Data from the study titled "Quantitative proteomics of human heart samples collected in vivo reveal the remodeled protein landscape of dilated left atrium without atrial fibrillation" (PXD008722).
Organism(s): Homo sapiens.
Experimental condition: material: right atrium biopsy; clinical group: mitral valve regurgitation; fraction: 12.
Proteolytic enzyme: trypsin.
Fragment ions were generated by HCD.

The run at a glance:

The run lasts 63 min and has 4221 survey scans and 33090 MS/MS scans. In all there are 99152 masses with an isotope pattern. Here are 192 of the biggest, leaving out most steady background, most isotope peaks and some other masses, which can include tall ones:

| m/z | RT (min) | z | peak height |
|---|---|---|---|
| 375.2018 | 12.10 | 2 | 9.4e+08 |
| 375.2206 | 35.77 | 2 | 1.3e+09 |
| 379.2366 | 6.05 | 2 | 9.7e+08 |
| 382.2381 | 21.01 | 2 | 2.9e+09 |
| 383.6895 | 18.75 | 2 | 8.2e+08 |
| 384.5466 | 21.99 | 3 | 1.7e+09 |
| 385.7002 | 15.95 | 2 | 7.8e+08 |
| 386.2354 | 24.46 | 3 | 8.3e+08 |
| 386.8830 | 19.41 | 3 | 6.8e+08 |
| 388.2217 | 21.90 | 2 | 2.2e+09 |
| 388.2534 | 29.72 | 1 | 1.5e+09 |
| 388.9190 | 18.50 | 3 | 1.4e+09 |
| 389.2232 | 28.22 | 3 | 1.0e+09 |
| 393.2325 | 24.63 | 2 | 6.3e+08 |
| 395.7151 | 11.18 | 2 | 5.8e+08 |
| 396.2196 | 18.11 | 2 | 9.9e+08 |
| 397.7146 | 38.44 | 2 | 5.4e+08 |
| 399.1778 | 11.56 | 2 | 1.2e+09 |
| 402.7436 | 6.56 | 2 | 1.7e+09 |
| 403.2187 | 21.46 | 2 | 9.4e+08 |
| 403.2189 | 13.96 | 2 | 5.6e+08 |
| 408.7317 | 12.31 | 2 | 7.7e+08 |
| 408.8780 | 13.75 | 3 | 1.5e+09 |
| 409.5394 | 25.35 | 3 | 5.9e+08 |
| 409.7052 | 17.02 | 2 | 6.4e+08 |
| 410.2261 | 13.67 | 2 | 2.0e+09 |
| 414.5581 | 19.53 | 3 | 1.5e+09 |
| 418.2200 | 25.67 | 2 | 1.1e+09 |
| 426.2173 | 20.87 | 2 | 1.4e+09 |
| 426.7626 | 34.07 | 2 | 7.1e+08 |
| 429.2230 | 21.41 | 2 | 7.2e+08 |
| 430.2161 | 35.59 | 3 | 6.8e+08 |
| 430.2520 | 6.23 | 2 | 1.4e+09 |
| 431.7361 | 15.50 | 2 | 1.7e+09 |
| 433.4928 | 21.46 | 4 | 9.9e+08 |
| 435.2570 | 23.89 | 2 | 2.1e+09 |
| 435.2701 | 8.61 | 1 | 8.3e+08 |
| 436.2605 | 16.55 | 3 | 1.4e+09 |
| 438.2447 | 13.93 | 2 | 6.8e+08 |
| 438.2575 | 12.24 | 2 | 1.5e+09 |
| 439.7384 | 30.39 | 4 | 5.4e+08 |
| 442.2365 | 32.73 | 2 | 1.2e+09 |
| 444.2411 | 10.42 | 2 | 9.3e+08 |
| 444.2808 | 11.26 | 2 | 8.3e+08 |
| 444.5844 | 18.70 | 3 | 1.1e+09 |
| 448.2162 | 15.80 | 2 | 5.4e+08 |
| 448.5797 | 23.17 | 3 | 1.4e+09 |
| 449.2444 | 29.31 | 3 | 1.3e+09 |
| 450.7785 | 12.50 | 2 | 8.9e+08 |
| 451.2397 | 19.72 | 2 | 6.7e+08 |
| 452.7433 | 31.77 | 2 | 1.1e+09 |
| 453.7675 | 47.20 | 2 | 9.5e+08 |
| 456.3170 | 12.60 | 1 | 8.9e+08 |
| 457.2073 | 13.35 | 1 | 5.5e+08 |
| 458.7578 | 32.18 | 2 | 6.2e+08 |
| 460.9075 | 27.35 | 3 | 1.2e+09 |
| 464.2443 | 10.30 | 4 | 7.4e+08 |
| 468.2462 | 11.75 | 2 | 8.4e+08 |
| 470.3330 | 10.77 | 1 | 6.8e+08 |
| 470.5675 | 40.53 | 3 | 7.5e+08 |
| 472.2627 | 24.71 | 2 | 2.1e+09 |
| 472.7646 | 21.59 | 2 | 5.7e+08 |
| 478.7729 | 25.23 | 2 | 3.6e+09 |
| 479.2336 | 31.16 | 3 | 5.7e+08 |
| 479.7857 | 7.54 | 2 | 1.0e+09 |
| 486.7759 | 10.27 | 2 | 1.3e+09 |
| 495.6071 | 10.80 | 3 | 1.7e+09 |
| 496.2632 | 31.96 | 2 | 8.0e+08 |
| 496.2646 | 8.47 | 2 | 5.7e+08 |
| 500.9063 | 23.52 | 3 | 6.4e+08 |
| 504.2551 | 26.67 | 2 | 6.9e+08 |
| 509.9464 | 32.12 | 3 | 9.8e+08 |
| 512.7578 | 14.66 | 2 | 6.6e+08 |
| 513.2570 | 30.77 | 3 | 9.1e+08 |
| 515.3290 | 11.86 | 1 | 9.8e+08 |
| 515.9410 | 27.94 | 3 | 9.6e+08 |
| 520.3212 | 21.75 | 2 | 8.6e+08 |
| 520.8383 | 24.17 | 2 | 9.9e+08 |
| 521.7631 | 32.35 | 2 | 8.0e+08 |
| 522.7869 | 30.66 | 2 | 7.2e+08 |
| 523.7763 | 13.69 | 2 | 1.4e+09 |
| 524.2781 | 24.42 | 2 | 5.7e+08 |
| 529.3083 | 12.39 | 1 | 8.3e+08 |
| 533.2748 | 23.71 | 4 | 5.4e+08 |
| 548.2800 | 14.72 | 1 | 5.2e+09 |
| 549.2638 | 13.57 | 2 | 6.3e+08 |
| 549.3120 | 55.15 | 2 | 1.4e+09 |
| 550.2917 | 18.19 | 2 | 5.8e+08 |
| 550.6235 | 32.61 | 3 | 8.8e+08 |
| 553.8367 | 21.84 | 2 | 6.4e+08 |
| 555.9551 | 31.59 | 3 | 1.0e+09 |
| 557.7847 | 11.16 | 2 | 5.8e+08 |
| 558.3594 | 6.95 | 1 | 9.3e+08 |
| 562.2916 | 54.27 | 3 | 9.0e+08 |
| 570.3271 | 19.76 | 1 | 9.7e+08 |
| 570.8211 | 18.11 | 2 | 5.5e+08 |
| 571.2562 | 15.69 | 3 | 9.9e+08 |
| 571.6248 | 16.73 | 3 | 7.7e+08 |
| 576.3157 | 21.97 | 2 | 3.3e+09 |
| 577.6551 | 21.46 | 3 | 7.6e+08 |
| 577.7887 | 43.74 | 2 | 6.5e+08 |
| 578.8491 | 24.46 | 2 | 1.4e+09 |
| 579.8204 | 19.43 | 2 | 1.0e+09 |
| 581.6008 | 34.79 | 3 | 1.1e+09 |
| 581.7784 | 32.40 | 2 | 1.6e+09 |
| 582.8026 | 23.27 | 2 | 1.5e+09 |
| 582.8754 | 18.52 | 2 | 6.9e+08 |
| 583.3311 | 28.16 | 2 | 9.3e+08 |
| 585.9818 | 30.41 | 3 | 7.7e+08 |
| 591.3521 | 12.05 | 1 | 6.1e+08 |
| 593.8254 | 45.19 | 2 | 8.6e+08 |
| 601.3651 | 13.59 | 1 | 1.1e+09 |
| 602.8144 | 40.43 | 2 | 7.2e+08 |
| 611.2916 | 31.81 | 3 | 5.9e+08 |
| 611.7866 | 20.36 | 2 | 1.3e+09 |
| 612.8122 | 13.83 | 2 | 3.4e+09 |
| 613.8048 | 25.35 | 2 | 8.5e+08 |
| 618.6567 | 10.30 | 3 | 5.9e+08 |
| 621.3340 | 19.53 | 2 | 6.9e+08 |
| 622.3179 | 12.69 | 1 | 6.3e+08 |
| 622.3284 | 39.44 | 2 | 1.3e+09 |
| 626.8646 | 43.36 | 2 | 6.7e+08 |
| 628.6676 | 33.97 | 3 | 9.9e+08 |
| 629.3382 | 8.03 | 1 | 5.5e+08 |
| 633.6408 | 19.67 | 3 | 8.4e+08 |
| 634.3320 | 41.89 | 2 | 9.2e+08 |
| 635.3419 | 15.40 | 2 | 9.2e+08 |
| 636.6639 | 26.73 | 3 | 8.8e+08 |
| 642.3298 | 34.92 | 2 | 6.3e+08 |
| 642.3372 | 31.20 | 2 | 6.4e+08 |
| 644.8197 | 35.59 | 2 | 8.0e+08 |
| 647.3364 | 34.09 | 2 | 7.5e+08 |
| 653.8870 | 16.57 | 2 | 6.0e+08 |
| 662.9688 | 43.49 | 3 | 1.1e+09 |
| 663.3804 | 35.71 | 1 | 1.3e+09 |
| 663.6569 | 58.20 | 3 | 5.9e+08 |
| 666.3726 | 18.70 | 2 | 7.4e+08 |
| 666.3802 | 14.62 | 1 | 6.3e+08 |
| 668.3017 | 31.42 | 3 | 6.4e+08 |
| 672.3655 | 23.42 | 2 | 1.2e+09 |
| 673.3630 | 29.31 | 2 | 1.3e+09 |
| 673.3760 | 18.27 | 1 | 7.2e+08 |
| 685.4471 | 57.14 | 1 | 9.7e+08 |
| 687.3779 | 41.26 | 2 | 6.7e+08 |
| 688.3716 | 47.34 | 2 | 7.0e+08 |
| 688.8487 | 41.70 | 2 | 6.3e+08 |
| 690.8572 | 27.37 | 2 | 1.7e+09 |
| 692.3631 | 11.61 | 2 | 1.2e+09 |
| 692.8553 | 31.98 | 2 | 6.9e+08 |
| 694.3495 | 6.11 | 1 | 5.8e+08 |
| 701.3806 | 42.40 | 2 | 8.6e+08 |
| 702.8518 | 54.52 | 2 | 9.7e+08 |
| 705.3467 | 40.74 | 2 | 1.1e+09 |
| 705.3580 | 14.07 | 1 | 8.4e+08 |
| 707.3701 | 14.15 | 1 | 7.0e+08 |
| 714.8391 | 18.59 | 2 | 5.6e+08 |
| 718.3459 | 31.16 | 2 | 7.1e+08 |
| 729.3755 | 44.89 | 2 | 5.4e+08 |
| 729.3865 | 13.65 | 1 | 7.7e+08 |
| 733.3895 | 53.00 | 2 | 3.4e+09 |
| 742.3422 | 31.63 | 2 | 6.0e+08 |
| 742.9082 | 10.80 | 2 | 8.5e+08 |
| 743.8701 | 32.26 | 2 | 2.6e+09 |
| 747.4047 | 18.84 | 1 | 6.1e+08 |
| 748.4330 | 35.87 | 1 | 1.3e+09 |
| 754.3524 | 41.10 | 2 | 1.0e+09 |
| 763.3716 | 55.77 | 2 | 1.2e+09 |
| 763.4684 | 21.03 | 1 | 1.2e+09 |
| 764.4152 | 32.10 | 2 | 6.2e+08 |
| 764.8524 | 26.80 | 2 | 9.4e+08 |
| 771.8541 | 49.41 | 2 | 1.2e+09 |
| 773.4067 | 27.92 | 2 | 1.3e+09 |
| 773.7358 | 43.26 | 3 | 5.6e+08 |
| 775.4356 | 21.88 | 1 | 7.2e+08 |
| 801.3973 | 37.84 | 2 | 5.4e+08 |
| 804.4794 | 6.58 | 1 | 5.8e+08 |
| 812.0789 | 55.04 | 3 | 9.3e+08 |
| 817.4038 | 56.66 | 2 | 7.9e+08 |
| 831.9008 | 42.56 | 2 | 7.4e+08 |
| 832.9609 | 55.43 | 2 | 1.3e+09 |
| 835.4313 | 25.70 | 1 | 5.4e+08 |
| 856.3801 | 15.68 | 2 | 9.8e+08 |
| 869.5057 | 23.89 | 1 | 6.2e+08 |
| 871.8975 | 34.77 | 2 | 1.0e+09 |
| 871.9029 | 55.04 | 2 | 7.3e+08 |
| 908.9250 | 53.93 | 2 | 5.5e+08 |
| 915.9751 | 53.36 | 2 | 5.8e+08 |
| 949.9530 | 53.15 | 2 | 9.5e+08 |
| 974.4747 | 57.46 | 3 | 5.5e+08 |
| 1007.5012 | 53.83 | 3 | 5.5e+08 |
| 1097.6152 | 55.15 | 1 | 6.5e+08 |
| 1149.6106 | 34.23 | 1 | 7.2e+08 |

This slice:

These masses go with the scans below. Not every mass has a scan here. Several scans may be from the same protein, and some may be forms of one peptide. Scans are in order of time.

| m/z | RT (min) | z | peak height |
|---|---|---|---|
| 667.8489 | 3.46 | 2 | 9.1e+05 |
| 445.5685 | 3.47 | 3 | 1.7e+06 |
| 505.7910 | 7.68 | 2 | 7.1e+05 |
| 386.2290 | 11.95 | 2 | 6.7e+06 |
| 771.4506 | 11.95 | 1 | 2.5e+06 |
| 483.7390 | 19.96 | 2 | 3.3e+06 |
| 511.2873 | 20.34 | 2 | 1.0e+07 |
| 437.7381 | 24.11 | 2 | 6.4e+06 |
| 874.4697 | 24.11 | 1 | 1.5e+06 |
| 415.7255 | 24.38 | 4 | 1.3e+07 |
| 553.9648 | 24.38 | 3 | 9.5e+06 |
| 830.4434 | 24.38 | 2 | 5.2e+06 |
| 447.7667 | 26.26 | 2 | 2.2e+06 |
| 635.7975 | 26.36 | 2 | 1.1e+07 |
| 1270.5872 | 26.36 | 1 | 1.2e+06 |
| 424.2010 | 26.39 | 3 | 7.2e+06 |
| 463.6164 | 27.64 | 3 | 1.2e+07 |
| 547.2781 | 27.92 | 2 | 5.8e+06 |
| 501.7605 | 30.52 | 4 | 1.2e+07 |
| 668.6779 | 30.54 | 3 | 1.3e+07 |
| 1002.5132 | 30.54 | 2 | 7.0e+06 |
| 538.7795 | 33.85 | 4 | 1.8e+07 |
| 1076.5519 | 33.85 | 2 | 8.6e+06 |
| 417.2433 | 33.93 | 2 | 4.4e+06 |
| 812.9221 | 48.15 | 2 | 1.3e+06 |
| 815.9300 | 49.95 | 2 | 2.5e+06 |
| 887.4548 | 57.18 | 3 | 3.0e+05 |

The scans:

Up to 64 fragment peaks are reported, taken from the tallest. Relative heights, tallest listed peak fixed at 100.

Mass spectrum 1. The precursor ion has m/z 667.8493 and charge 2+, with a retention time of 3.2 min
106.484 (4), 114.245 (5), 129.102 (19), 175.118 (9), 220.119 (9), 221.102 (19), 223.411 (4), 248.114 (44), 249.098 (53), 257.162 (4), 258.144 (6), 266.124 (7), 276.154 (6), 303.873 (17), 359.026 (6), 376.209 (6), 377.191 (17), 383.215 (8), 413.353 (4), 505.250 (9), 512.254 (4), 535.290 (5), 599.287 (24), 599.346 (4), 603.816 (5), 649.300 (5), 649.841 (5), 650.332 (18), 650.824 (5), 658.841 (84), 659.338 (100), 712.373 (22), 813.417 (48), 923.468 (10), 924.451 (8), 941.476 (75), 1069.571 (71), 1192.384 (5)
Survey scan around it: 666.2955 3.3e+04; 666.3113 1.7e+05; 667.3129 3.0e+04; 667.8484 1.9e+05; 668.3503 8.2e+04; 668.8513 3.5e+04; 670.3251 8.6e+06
Annotated peaks: 175.118 = y1 +R, 383.215 = y3 +HA, 512.254 = y4 +E, 599.287 = y5 +S, 712.373 = y6 +L, 813.417 = y7 +T, 941.476 = y8 +Q, 1069.571 = y9 +K, 535.290 = y9(2+), 603.816 = y10(2+) +H, 266.124 = b2 +QH, 923.468 = y8-18, 924.451 = y8-17, 248.114 = b2-18, 249.098 = b2-17, 376.209 = b3-18, 377.191 = b3-17, 505.250 = b4-17, 658.841 = precursor-18(2+), 659.338 = precursor-17(2+), 257.162 = internal KQ
Putative IDs: {"QHKQTLSEHAR": "99%"}
Protein: Atypical kinase COQ8A, mitochondrial (COQ8A, Q8NI60)

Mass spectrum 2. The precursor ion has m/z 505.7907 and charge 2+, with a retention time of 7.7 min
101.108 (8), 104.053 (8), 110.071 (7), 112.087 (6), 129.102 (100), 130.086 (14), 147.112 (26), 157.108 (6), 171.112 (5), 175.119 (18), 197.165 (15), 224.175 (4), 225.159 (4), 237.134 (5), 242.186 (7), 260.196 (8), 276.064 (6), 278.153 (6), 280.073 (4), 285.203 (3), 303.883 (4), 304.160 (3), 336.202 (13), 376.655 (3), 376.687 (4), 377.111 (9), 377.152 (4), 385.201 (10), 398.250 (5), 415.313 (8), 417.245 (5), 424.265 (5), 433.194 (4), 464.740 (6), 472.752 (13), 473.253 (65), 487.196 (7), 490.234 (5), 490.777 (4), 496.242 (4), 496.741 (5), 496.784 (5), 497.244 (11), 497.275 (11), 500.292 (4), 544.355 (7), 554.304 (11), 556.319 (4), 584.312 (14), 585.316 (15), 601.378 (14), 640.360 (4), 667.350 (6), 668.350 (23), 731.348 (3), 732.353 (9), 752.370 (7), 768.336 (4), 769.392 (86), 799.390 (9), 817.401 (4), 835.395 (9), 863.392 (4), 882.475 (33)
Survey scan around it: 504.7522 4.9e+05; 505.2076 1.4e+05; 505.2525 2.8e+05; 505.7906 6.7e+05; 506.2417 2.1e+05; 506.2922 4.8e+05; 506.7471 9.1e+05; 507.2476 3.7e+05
Annotated peaks: 175.119 = y1 +R, 304.160 = y2 +E, 417.245 = y3 +L, 554.304 = y4 +H, 668.350 = y5 +N, 769.392 = y6 +T, 385.201 = y6(2+), 882.475 = y7 +I, 242.186 = b2 +KI, 157.108 = y1-18, 752.370 = y6-17, 376.687 = y6-17(2+), 224.175 = b2-18, 225.159 = b2-17, 101.108 = a1, 496.784 = precursor-18(2+), 497.275 = precursor-17(2+), 110.071 = imm. H, 112.087 = imm. R-17
Putative IDs: {"KITNHLER": "99%"}
Protein: CDK2-associated and cullin domain-containing protein 1 (CACUL1, Q86Y37)

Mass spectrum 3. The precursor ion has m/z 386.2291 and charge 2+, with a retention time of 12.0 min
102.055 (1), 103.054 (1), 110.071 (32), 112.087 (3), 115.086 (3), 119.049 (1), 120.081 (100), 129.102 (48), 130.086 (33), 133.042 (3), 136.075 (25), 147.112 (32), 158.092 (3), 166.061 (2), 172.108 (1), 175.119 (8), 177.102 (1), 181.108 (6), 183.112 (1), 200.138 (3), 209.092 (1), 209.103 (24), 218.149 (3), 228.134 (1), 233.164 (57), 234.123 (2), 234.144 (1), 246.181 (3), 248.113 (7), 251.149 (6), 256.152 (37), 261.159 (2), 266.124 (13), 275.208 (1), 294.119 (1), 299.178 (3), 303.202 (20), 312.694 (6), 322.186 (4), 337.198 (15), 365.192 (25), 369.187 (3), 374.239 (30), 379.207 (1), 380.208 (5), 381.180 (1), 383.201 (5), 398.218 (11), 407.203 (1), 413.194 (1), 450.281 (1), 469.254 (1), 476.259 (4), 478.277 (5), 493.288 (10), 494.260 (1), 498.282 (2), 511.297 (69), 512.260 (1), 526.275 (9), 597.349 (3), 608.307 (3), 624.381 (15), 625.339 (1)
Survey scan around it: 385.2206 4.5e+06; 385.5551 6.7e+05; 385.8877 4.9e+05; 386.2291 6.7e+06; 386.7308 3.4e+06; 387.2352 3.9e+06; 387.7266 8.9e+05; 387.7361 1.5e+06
Annotated peaks: 147.112 = y1 +K, 246.181 = y2 +V, 303.202 = y3 +G, 374.239 = y4 +A, 511.297 = y5 +H, 256.152 = y5(2+), 624.381 = y6 +I, 312.694 = y6(2+), 261.159 = b2 +FI, 398.218 = b3 +H, 469.254 = b4 +A, 526.275 = b5 +G, 625.339 = b6 +V, 129.102 = y1-18, 130.086 = y1-17, 380.208 = b3-18, 233.164 = a2, 498.282 = a5, 597.349 = a6, 181.108 = internal HA-28, 209.103 = internal HA, 228.134 = internal AGV, 251.149 = internal IH, 266.124 = internal HAG, 322.186 = internal IHA, 365.192 = internal HAGV, 379.207 = internal IHAG, 110.071 = imm. H, 120.081 = imm. F
Putative IDs: {"FIHAGVK": "99%"}
Protein: Serine/threonine-protein phosphatase CPPED1 (CPPED1, Q9BRF8)

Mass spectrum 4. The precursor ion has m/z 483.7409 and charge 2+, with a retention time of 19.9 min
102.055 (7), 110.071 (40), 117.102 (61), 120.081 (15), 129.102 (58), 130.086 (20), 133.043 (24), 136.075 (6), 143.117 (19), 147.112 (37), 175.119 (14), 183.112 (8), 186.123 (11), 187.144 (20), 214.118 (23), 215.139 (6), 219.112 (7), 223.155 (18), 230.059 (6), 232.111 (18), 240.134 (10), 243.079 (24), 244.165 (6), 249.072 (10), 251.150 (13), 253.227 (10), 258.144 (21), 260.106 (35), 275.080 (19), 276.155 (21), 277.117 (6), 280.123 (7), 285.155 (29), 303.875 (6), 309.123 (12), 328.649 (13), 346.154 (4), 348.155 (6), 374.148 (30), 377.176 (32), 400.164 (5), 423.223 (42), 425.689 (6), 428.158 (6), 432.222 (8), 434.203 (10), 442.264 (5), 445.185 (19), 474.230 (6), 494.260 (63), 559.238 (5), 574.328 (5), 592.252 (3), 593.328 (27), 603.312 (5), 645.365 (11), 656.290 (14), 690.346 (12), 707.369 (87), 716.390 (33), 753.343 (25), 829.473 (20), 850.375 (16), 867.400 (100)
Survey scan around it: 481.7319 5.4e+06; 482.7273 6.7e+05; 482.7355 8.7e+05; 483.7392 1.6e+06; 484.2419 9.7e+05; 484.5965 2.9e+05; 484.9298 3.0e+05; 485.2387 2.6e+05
Annotated peaks: 147.112 = y1 +K, 276.155 = y2 +E, 423.223 = y3 +F, 494.260 = y4 +A, 593.328 = y5 +V, 707.369 = y6 +N, 867.400 = y7 +C(+57.02), 434.203 = y7(2+), 260.106 = b2 +VC(+57.02), 374.148 = b3 +N, 129.102 = y1-18, 130.086 = y1-17, 258.144 = y2-18, 690.346 = y6-17, 850.375 = y7-17, 425.689 = y7-17(2+), 232.111 = a2, 346.154 = a3, 186.123 = internal NV-28, 214.118 = internal NV, 219.112 = internal AF, 275.080 = internal C(+57.02)N, 277.117 = internal FE, 285.155 = internal NVA, 348.155 = internal AFE, 432.222 = internal NVAF, 445.185 = internal C(+57.02)NVA, 102.055 = imm. E, 120.081 = imm. F, 133.043 = imm. C(cam)
Putative IDs: {"VC(+57.02)NVAFEK": "99%"}
Protein: Protein phosphatase 1 regulatory subunit 3D (PPP1R3D, O95685)

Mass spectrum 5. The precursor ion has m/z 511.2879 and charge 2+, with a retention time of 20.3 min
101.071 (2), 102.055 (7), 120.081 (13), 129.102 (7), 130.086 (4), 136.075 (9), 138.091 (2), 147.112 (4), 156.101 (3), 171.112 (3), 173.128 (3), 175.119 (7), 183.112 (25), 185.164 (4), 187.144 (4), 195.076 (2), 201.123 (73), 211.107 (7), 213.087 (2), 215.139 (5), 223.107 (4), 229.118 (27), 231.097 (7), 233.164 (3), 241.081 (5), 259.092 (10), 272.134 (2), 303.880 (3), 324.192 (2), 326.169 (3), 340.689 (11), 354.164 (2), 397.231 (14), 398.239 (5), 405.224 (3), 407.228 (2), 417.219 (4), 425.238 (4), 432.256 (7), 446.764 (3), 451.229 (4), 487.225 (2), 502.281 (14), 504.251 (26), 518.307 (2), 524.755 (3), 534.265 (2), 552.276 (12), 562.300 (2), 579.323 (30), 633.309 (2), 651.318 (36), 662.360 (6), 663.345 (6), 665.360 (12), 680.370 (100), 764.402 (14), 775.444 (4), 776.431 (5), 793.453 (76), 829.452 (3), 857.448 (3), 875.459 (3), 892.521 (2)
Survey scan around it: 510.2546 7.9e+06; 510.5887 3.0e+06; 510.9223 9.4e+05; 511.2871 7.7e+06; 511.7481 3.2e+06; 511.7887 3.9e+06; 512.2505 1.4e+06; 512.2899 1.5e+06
Annotated peaks: 147.112 = y1 +K, 432.256 = y3 +RE, 579.323 = y4 +F, 680.370 = y5 +T, 340.689 = y5(2+), 793.453 = y6 +I, 397.231 = y6(2+), 892.521 = y7 +V, 446.764 = y7(2+), 229.118 = b2 +EV, 875.459 = b7, 129.102 = y1-18, 130.086 = y1-17, 562.300 = y4-17, 662.360 = y5-18, 663.345 = y5-17, 775.444 = y6-18, 776.431 = y6-17, 211.107 = b2-18, 324.192 = b3-18, 425.238 = b4-18, 857.448 = b7-18, 102.055 = a1, 201.123 = a2, 502.281 = precursor-18(2+), 187.144 = internal IT-28, 215.139 = internal IT, 405.224 = internal TFR, 518.307 = internal ITFR, 534.265 = internal TFRE, 120.081 = imm. F
Putative IDs: {"EVITFREK": "99%"}
Protein: Adenylyl cyclase-associated protein 1 (CAP1, Q01518)
Probable co-eluting peptide: EEIFSQNR (2+), giving 175.119 = y1, 259.092 = b2, 417.219 = y3, 504.251 = y4, 651.318 = y5, 764.402 = y6

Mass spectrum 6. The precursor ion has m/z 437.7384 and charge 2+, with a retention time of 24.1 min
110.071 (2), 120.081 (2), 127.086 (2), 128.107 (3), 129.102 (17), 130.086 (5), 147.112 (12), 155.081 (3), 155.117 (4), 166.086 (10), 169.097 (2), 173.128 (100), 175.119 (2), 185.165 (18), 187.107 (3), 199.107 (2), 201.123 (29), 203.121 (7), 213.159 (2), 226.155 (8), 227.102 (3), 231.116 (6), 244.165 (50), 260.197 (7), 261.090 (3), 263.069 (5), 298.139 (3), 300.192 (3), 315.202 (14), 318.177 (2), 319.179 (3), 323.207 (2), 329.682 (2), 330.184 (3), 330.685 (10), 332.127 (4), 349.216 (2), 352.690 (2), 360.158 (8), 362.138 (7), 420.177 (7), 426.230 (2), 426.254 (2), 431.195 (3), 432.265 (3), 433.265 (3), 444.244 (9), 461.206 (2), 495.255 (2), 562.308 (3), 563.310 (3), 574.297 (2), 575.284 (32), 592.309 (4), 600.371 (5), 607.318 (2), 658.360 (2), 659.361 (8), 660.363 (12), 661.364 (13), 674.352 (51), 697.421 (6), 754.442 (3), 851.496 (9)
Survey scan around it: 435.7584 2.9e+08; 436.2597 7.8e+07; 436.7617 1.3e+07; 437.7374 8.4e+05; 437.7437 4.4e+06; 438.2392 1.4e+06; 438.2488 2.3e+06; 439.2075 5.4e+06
Annotated peaks: 147.112 = y1 +K, 244.165 = y2 +P, 315.202 = y3 +A, 444.244 = y4 +E, 575.284 = y5 +M, 674.352 = y6 +V, 201.123 = b2 +SL, 300.192 = b3 +V, 129.102 = y1-18, 130.086 = y1-17, 226.155 = y2-18, 426.230 = y4-18, 173.128 = a2, 169.097 = internal AP, 185.165 = internal LV-28, 203.121 = internal VM-28, 213.159 = internal LV, 231.116 = internal VM, 261.090 = internal ME, 298.139 = internal EAP, 332.127 = internal MEA, 360.158 = internal VME, 431.195 = internal VMEA
Putative IDs: {"SLVMEAPK": "99%"}
Protein: Delta-sarcoglycan (SGCD, Q92629)
Probable co-eluting peptide: VM(+15.99)DVPGPPKDLK (3+), giving 260.197 = y2, 362.138 = b3, 461.206 = b4, 600.371 = y5, 697.421 = y6, 754.442 = y7, 851.496 = y8

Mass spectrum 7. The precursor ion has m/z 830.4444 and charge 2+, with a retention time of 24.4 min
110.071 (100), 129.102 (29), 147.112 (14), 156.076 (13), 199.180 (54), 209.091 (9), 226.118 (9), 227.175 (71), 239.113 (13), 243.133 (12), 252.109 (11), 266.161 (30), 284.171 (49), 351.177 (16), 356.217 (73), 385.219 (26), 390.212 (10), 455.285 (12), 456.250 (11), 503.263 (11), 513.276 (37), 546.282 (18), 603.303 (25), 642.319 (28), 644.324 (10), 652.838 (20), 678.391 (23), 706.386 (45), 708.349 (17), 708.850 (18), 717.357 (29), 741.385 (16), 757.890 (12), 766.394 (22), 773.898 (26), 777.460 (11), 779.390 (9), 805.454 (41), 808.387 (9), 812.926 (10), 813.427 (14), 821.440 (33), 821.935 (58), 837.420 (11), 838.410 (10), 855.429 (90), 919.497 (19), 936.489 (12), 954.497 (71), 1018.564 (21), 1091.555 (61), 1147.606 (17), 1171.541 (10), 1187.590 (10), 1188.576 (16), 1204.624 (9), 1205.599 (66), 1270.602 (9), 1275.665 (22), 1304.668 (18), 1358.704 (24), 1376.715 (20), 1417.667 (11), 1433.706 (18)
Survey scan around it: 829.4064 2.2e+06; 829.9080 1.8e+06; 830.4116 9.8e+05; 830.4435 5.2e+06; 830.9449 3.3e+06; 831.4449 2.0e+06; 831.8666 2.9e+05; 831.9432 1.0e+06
Annotated peaks: 147.112 = y1 +K, 284.171 = y2 +H, 385.219 = y3 +T, 456.250 = y4 +A, 513.276 = y5 +G, 642.319 = y6 +E, 741.385 = y7 +V, 855.429 = y8 +N, 954.497 = y9 +V, 1091.555 = y10 +H, 546.282 = y10(2+), 1205.599 = y11 +N, 603.303 = y11(2+), 1304.668 = y12 +V, 652.838 = y12(2+), 1433.706 = y13 +E, 717.357 = y13(2+), 773.898 = y14(2+) +L, 227.175 = b2 +IL, 356.217 = b3 +E, 455.285 = b4 +V, 706.386 = b6 +NH, 805.454 = b7 +V, 919.497 = b8 +N, 1018.564 = b9 +V, 1147.606 = b10 +E, 1204.624 = b11 +G, 1275.665 = b12 +A, 1376.715 = b13 +T, 129.102 = y1-18, 266.161 = y2-18, 837.420 = y8-18, 838.410 = y8-17, 936.489 = y9-18, 1188.576 = y11-17, 644.324 = y12-17(2+), 708.349 = y13-18(2+), 708.850 = y13-17(2+), 1358.704 = b13-18, 199.180 = a2, 678.391 = a6, 777.460 = a7, 821.440 = precursor-18(2+), 821.935 = precursor-17(2+), 239.113 = internal TH, 243.133 = internal LE, 252.109 = internal NH, 351.177 = internal VNH, 110.071 = imm. H
Putative IDs: {"ILEVNHVNVEGATHK": "99%"}
Protein: Sorting nexin-27 (SNX27, Q96L92)

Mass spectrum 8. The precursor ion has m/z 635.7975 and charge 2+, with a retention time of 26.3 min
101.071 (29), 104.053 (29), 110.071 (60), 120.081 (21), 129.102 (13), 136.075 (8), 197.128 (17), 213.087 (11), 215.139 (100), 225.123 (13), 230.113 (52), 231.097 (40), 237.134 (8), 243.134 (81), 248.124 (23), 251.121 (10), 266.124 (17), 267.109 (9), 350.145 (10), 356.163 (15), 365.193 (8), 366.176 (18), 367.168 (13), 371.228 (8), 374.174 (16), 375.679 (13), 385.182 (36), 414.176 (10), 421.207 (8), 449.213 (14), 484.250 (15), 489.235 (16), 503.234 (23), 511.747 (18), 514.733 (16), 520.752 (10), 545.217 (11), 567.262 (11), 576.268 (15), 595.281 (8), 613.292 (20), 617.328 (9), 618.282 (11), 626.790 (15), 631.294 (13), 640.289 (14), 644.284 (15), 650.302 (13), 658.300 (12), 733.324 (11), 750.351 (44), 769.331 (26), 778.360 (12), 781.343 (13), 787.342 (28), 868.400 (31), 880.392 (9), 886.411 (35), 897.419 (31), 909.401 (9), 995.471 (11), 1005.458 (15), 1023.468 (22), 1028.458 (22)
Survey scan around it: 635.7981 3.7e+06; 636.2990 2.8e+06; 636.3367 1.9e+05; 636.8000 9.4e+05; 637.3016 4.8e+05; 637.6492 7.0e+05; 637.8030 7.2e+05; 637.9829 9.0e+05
Annotated peaks: 248.124 = y2 +QT, 385.182 = y3 +H, 484.250 = y4 +V, 613.292 = y5 +E, 750.351 = y6 +H, 375.679 = y6(2+), 897.419 = y7 +F, 449.213 = y7(2+), 1028.458 = y8 +M, 514.733 = y8(2+), 243.134 = b2 +EL, 374.174 = b3 +M, 658.300 = b5 +FH, 787.342 = b6 +E, 886.411 = b7 +V, 1023.468 = b8 +H, 576.268 = b9(2+) +Q, 230.113 = y2-18, 231.097 = y2-17, 367.168 = y3-18, 595.281 = y5-18, 733.324 = y6-17, 880.392 = y7-17, 225.123 = b2-18, 356.163 = b3-18, 503.234 = b4-18, 640.289 = b5-18, 769.331 = b6-18, 868.400 = b7-18, 1005.458 = b8-18, 567.262 = b9-18(2+), 215.139 = a2, 995.471 = a8, 626.790 = precursor-18(2+), 237.134 = internal VH, 266.124 = internal HQ, 267.109 = internal HE, 365.193 = internal VHQ, 366.176 = internal HEV, 414.176 = internal FHE, 545.217 = internal MFHE, 101.071 = imm. Q, 104.053 = imm. M, 110.071 = imm. H, 120.081 = imm. F
Putative IDs: {"ELMFHEVHQT": "99%"}
Protein: Coenzyme Q-binding protein COQ10 homolog A, mitochondrial (COQ10A, Q96MF6)

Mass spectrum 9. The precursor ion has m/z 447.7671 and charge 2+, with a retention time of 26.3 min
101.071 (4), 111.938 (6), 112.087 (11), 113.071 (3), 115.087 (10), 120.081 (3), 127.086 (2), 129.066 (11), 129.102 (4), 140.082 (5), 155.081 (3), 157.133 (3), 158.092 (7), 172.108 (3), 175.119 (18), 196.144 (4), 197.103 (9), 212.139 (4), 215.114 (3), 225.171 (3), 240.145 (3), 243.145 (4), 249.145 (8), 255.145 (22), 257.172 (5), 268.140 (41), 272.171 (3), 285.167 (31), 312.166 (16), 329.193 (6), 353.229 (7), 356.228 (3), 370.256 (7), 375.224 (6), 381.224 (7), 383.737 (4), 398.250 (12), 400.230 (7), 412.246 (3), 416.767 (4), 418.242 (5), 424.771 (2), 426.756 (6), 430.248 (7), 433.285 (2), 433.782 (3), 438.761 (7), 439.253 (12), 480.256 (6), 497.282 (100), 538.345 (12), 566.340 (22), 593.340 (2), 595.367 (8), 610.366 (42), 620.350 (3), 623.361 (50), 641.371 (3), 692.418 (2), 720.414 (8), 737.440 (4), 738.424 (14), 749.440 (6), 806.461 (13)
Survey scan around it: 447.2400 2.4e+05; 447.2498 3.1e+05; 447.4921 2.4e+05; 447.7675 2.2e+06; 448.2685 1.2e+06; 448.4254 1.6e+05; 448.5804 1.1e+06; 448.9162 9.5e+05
Annotated peaks: 175.119 = y1 +R, 272.171 = y2 +P, 400.230 = y3 +Q, 497.282 = y4 +P, 249.145 = y4(2+), 610.366 = y5 +L, 738.424 = y6 +Q, 285.167 = b2 +RQ, 398.250 = b3 +L, 623.361 = b5 +PQ, 720.414 = b6 +P, 158.092 = y1-17, 255.145 = y2-17, 480.256 = y4-17, 593.340 = y5-17, 268.140 = b2-17, 381.224 = b3-17, 257.172 = a2, 370.256 = a3, 595.367 = a5, 692.418 = a6, 438.761 = precursor-18(2+), 439.253 = precursor-17(2+), 101.071 = imm. Q, 112.087 = imm. R-17
Putative IDs: {"RQLPQPR": "65%", "RLQPQPR": "5%"}
The peaks leave doubt about the order of one residue pair.

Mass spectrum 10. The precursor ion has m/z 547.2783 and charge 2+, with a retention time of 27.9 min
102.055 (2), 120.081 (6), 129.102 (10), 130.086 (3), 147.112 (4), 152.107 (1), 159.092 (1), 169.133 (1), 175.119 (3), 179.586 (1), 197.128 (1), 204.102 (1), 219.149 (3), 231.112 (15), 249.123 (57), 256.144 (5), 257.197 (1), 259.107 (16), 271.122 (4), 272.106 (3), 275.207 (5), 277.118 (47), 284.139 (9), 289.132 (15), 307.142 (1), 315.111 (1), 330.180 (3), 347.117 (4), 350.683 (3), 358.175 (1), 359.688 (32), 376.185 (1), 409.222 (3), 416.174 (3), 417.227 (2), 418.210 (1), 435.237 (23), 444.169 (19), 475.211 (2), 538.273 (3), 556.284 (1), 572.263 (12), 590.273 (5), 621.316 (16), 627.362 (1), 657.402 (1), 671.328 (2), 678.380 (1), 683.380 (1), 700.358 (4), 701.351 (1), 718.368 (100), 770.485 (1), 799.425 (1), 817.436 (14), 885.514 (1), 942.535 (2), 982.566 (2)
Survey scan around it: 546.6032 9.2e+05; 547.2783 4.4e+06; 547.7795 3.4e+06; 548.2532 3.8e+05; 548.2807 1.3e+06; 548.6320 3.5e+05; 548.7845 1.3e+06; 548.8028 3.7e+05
Annotated peaks: 147.112 = y1 +K, 275.207 = y2 +K, 435.237 = y3 +C(+57.02), 621.316 = y4 +W, 718.368 = y5 +P, 359.688 = y5(2+), 817.436 = y6 +V, 409.222 = y6(2+), 277.118 = b2 +EF, 376.185 = b3 +V, 129.102 = y1-18, 130.086 = y1-17, 257.197 = y2-18, 417.227 = y3-18, 418.210 = y3-17, 259.107 = b2-18, 358.175 = b3-18, 102.055 = a1, 249.123 = a2, 538.273 = precursor-18(2+), 169.133 = internal VP-28, 197.128 = internal VP, 256.144 = internal PW-28, 284.139 = internal PW, 289.132 = internal C(+57.02)K, 347.117 = internal WC(+57.02), 444.169 = internal PWC(+57.02), 475.211 = internal WC(+57.02)K, 572.263 = internal PWC(+57.02)K, 120.081 = imm. F, 159.092 = imm. W
Putative IDs: {"EFVPWC(+57.02)KK": "99%"}
Protein: Coenzyme Q-binding protein COQ10 homolog A, mitochondrial (COQ10A, Q96MF6)

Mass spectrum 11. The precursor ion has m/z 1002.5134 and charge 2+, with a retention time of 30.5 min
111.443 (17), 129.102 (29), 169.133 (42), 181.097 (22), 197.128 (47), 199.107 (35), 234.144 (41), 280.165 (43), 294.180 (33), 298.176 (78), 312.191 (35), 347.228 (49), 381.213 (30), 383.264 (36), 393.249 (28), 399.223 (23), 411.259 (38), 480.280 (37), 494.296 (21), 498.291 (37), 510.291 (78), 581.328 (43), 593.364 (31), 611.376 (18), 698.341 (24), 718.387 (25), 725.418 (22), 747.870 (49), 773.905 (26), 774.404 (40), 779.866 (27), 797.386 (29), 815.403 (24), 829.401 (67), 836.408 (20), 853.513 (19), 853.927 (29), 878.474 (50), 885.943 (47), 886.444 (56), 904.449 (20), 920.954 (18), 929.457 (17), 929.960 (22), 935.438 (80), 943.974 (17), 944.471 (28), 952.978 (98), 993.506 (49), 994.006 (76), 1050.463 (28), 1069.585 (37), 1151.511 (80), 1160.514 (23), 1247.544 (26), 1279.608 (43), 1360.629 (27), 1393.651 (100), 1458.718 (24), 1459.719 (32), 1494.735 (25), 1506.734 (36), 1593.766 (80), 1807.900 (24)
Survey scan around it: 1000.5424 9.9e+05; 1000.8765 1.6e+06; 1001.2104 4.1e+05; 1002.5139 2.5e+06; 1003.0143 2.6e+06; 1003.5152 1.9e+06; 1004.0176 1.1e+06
Annotated peaks: 234.144 = y2 +SK, 347.228 = y3 +L, 510.291 = y4 +Y, 581.328 = y5 +A, 718.387 = y6 +H, 935.438 = y8 +GC(+57.02), 1050.463 = y9 +D, 1151.511 = y10 +T, 1279.608 = y11 +K, 1393.651 = y12 +N, 1506.734 = y13 +I, 1593.766 = y14 +S, 797.386 = y14(2+), 853.927 = y15(2+) +I, 1807.900 = y16 +T, 904.449 = y16(2+), 952.978 = y17(2+) +P, 197.128 = b2 +VP, 298.176 = b3 +T, 411.259 = b4 +I, 498.291 = b5 +S, 611.376 = b6 +I, 725.418 = b7 +N, 853.513 = b8 +K, 1069.585 = b10 +TD, 1494.735 = b14, 747.870 = b14(2+), 829.401 = b15(2+) +Y, 885.943 = b16(2+) +L, 929.457 = b17(2+) +S, 129.102 = y1-18, 943.974 = y17-18(2+), 944.471 = y17-17(2+), 280.165 = b3-18, 393.249 = b4-18, 480.280 = b5-18, 593.364 = b6-18, 920.954 = b17-17(2+), 169.133 = a2, 383.264 = a4, 993.506 = precursor-18(2+), 994.006 = precursor-17(2+), 181.097 = internal PT-18, 199.107 = internal PT, 294.180 = internal PTI-18, 312.191 = internal PTI, 399.223 = internal PTIS, 886.444 = b16(2+) isotope, 929.960 = b17(2+) isotope
Putative IDs: {"VPTISINKTDGC(+57.02)HAYLSK": "99%"}
Protein: Adenylyl cyclase-associated protein 1 (CAP1, Q01518)

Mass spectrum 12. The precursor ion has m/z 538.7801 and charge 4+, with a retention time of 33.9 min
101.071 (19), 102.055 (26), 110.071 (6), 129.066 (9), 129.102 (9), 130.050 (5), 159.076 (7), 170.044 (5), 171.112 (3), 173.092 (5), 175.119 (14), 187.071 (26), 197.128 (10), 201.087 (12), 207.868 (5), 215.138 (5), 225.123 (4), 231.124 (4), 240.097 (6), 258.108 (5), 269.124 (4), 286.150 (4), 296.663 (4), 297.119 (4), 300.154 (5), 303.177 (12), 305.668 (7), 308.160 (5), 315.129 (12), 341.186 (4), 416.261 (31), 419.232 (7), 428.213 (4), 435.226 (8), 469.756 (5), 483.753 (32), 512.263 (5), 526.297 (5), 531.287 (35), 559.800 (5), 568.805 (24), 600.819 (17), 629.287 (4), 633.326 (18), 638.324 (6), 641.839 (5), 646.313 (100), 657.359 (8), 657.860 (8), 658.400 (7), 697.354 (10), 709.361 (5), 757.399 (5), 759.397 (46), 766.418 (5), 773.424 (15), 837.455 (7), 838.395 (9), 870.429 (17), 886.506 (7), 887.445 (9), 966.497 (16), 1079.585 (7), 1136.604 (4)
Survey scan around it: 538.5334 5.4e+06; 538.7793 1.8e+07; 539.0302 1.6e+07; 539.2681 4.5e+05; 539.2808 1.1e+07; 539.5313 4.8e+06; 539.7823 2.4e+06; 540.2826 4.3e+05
Annotated peaks: 175.119 = y1 +R, 303.177 = y2 +Q, 416.261 = y3 +L, 531.287 = y4 +S(+27.99), 646.313 = y5 +D, 759.397 = y6 +I, 129.102 = b2(2+) +KK, 766.418 = b7, 837.455 = b8 +A, 419.232 = b8(2+), 966.497 = b9 +E, 483.753 = b9(2+), 1079.585 = b10 +L, 1136.604 = b11 +G, 568.805 = b11(2+), 633.326 = b12(2+) +E, 697.354 = b13(2+) +Q, 286.150 = y2-17, 629.287 = y5-17, 870.429 = y7-17, 435.226 = y7-18(2+), 559.800 = b11-18(2+), 159.076 = internal AD-28, 171.112 = internal VA, 173.092 = internal AE-28, 187.071 = internal AD, 201.087 = internal AE, 240.097 = internal EQ-18, 258.108 = internal EQ, 297.119 = internal GEQ-18, 300.154 = internal VAE, 315.129 = internal GEQ, 428.213 = internal LGEQ, 101.071 = imm. Q, 102.055 = imm. E, 110.071 = imm. H
Putative IDs: {"KKHADSVAELGEQIDS(+27.99)LQR": "90%"}
Protein: Myosin-4 (MYH4, Q9Y623)

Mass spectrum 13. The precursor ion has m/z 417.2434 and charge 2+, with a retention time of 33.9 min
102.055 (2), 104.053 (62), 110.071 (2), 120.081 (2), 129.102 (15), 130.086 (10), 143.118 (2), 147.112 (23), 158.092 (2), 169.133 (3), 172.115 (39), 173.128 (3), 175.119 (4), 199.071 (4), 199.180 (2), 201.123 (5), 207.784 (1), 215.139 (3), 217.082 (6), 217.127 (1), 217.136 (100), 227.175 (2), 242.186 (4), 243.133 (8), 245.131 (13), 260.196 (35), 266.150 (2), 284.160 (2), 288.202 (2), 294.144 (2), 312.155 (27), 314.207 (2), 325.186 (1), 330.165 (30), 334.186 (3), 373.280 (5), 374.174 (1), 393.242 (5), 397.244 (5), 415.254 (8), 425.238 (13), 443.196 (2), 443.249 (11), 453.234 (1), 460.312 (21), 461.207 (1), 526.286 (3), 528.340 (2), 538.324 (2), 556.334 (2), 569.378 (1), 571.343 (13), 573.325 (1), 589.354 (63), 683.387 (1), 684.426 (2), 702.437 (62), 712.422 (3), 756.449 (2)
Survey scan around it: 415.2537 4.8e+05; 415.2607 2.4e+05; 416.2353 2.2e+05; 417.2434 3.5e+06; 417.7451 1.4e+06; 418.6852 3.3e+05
Annotated peaks: 147.112 = y1 +K, 260.196 = y2 +L, 373.280 = y3 +L, 460.312 = y4 +S, 589.354 = y5 +Q(+0.98), 702.437 = y6 +L, 245.131 = b2 +ML, 374.174 = b3 +Q(+0.98), 461.207 = b4 +S, 129.102 = y1-18, 130.086 = y1-17, 242.186 = y2-18, 571.343 = y5-18, 684.426 = y6-18, 443.196 = b4-18, 217.136 = a2, 173.128 = internal SL-28, 199.071 = internal Q(+0.98)S-18, 199.180 = internal LL-28, 201.123 = internal SL, 215.139 = internal LQ(+0.98)-28, 217.082 = internal Q(+0.98)S, 227.175 = internal LL, 243.133 = internal LQ(+0.98), 312.155 = internal LQ(+0.98)S-18, 314.207 = internal SLL, 330.165 = internal LQ(+0.98)S, 443.249 = internal LQ(+0.98)SL, 104.053 = imm. M
Putative IDs: {"MLQ(+0.98)SLLK": "95%"}
Protein: Unconventional myosin-VI (MYO6, Q9UM54) (or a close relative)

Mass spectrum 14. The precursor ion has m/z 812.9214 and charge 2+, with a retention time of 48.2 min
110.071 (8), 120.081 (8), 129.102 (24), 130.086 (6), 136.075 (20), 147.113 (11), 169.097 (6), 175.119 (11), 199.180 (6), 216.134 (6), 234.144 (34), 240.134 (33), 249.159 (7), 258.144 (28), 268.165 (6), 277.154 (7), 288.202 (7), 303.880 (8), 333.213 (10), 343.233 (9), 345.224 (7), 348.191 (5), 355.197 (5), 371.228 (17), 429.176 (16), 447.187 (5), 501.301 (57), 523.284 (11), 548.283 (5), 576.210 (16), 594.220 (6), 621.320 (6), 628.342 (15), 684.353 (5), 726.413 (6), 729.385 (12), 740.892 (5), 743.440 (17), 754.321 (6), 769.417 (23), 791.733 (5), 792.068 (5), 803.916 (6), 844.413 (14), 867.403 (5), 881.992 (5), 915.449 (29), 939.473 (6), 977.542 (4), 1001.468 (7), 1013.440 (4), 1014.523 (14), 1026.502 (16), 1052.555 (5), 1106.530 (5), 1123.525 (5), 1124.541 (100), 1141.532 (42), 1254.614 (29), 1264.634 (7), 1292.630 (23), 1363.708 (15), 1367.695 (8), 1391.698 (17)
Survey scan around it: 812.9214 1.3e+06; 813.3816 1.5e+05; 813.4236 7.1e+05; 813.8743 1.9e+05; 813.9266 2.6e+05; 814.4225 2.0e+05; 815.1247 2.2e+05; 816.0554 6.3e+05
Annotated peaks: 147.113 = y1 +K, 234.144 = y2 +S, 333.213 = y3 +V, 501.301 = y5 +PA, 939.473 = y9, 1026.502 = y10 +S, 1141.532 = y11 +D, 1254.614 = y12 +I, 1367.695 = y13 +L, 684.353 = y13(2+), 740.892 = y14(2+) +L, 258.144 = b3 +GSL, 371.228 = b4 +L, 1124.541 = b11, 1292.630 = b13 +PA, 1391.698 = b14 +V, 129.102 = y1-18, 130.086 = y1-17, 216.134 = y2-18, 1123.525 = y11-18, 240.134 = b3-18, 1106.530 = b11-18, 343.233 = a4, 1264.634 = a13, 1363.708 = a14, 803.916 = precursor-18(2+), 169.097 = internal PA, 268.165 = internal PAV, 355.197 = internal PAVS
Putative IDs: {"GSLLIDSSTIDPAVSK, carrying a sodium ion in place of a proton (+21.982 Da) at an undetermined site": "90%"}
Protein: 3-hydroxyisobutyrate dehydrogenase, mitochondrial (HIBADH, P31937)

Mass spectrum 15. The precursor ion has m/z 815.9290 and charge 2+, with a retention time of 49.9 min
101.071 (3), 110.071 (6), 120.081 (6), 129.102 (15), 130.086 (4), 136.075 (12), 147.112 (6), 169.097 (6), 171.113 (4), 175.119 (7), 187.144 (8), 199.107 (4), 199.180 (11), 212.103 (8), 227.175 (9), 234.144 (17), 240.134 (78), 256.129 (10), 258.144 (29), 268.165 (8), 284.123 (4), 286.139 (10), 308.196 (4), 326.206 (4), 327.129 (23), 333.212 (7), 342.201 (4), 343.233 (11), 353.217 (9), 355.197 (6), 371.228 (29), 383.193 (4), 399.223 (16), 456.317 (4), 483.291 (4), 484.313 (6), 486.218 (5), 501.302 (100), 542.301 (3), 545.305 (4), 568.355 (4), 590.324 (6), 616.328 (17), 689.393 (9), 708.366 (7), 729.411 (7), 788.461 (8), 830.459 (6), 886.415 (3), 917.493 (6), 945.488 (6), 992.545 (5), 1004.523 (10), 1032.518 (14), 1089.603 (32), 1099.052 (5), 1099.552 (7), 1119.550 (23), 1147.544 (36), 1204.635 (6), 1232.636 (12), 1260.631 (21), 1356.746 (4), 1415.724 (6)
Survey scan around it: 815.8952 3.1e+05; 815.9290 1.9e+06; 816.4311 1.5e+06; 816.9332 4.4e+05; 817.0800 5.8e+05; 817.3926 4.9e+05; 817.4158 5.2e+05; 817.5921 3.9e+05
Annotated peaks: 147.112 = y1 +K, 234.144 = y2 +S, 333.212 = y3 +V, 501.302 = y5 +PA, 616.328 = y6 +D, 729.411 = y7 +I, 830.459 = y8 +T, 917.493 = y9 +S, 1032.518 = y10 +S(+27.99), 1147.544 = y11 +D, 1260.631 = y12 +I, 258.144 = b3 +GSL, 371.228 = b4 +L, 484.313 = b5 +I, 129.102 = y1-18, 130.086 = y1-17, 483.291 = y5-18, 240.134 = b3-18, 353.217 = b4-18, 343.233 = a4, 456.317 = a5, 169.097 = internal PA, 171.113 = internal AV, 199.180 = internal LL-28, 227.175 = internal LL, 268.165 = internal PAV, 284.123 = internal DPA, 342.201 = internal LID, 355.197 = internal PAVS, 383.193 = internal DPAV
Putative IDs: {"GSLLIDS(+27.99)STIDPAVSK": "45%", "GSLLIDSS(+27.99)TIDPAVSK": "45%"}
Too few site-determining ions to place the modification firmly.
Protein: 3-hydroxyisobutyrate dehydrogenase, mitochondrial (HIBADH, P31937)

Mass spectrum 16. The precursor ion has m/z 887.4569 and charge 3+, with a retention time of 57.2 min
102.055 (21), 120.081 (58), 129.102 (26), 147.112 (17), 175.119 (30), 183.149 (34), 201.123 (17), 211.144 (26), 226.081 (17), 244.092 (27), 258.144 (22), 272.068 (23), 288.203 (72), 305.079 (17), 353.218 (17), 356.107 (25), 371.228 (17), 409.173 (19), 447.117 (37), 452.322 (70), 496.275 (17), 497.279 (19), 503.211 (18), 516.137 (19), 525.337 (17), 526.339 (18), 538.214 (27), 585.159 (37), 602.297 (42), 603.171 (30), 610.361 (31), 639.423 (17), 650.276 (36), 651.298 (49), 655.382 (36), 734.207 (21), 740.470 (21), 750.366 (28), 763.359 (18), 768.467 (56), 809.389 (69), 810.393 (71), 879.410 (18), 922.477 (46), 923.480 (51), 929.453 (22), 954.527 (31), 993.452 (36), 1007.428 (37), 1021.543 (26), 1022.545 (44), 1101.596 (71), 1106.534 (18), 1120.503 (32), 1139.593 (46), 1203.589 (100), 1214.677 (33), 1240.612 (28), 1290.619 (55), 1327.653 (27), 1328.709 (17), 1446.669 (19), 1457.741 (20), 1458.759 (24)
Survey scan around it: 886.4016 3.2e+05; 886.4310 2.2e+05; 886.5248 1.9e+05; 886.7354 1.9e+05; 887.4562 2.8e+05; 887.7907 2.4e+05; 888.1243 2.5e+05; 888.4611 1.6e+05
Annotated peaks: 147.112 = y1 +K, 409.173 = y3 +M(+15.99)D, 538.214 = y4 +E, 651.298 = y5 +L, 750.366 = y6 +V, 879.410 = y7 +E, 993.452 = y8 +N, 1106.534 = y9 +L, 1203.589 = y10 +P, 602.297 = y10(2+), 1446.669 = y12 +NE, 452.322 = b4, 954.527 = b8, 1101.596 = b9 +F, 1214.677 = b10 +I, 1328.709 = b11 +N, 129.102 = y1-18, 929.453 = y8-64, 1139.593 = y10-64, 503.211 = internal PFEE, 650.276 = internal PFEEF, 763.359 = internal PFEEFI, 102.055 = imm. E, 120.081 = imm. F
Putative IDs: {"KPLIPFEEFINEPLNEVLEM(+15.99)DK": "99%"}
Protein: Ubiquitin-protein ligase E3A (UBE3A, Q05086)

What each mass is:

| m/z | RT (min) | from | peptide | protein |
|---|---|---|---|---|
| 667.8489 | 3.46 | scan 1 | QHKQTLSEHAR | COQ8A |
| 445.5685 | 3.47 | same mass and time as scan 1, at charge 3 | QHKQTLSEHAR | COQ8A |
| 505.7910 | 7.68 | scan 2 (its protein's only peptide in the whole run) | KITNHLER | CACUL1 (rests on one peptide) |
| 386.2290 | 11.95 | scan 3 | FIHAGVK | CPPED1 |
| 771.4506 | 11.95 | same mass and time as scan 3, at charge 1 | FIHAGVK | CPPED1 |
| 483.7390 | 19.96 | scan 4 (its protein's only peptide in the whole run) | VC(+57.02)NVAFEK | PPP1R3D (rests on one peptide) |
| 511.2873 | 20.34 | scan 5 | EVITFREK | CAP1 |
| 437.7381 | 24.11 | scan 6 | SLVMEAPK | SGCD |
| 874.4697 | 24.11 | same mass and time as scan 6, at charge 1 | SLVMEAPK | SGCD |
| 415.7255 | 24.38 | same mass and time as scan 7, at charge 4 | ILEVNHVNVEGATHK | SNX27 |
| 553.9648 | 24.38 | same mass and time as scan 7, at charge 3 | ILEVNHVNVEGATHK | SNX27 |
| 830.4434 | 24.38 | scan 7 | ILEVNHVNVEGATHK | SNX27 |
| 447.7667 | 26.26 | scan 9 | RQLPQPR (uncertain) | - |
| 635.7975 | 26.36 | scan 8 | ELMFHEVHQT | COQ10A |
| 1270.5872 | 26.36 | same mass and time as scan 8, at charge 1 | ELMFHEVHQT | COQ10A |
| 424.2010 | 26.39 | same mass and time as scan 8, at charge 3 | ELMFHEVHQT | COQ10A |
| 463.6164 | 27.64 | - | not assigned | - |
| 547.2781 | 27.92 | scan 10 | EFVPWC(+57.02)KK | COQ10A |
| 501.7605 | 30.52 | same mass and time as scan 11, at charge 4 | VPTISINKTDGC(+57.02)HAYLSK | CAP1 |
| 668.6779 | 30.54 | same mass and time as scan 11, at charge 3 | VPTISINKTDGC(+57.02)HAYLSK | CAP1 |
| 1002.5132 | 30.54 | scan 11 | VPTISINKTDGC(+57.02)HAYLSK | CAP1 |
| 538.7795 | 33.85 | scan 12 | KKHADSVAELGEQIDS(+27.99)LQR | MYH4 |
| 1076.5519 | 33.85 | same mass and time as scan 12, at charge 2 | KKHADSVAELGEQIDS(+27.99)LQR | MYH4 |
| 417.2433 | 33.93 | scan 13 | MLQ(+0.98)SLLK | MYO6 (or a close relative) |
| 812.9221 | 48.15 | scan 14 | GSLLIDSSTIDPAVSK plus a sodium ion in place of a proton (+21.982 Da), site not determined | HIBADH |
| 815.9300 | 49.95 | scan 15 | GSLLIDS(+27.99)STIDPAVSK (site uncertain) | HIBADH |
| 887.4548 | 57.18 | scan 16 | KPLIPFEEFINEPLNEVLEM(+15.99)DK | UBE3A |

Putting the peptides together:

- Scans 5 and 11: 2 peptides of Adenylyl cyclase-associated protein 1 (CAP1, Q01518). These scans cover residues 114-121 and 405-422 of its 475 residues.
- Scans 8 and 10: 2 peptides of Coenzyme Q-binding protein COQ10 homolog A, mitochondrial (COQ10A, Q96MF6). These scans cover residues 112-119 and 238-247 of its 247 residues.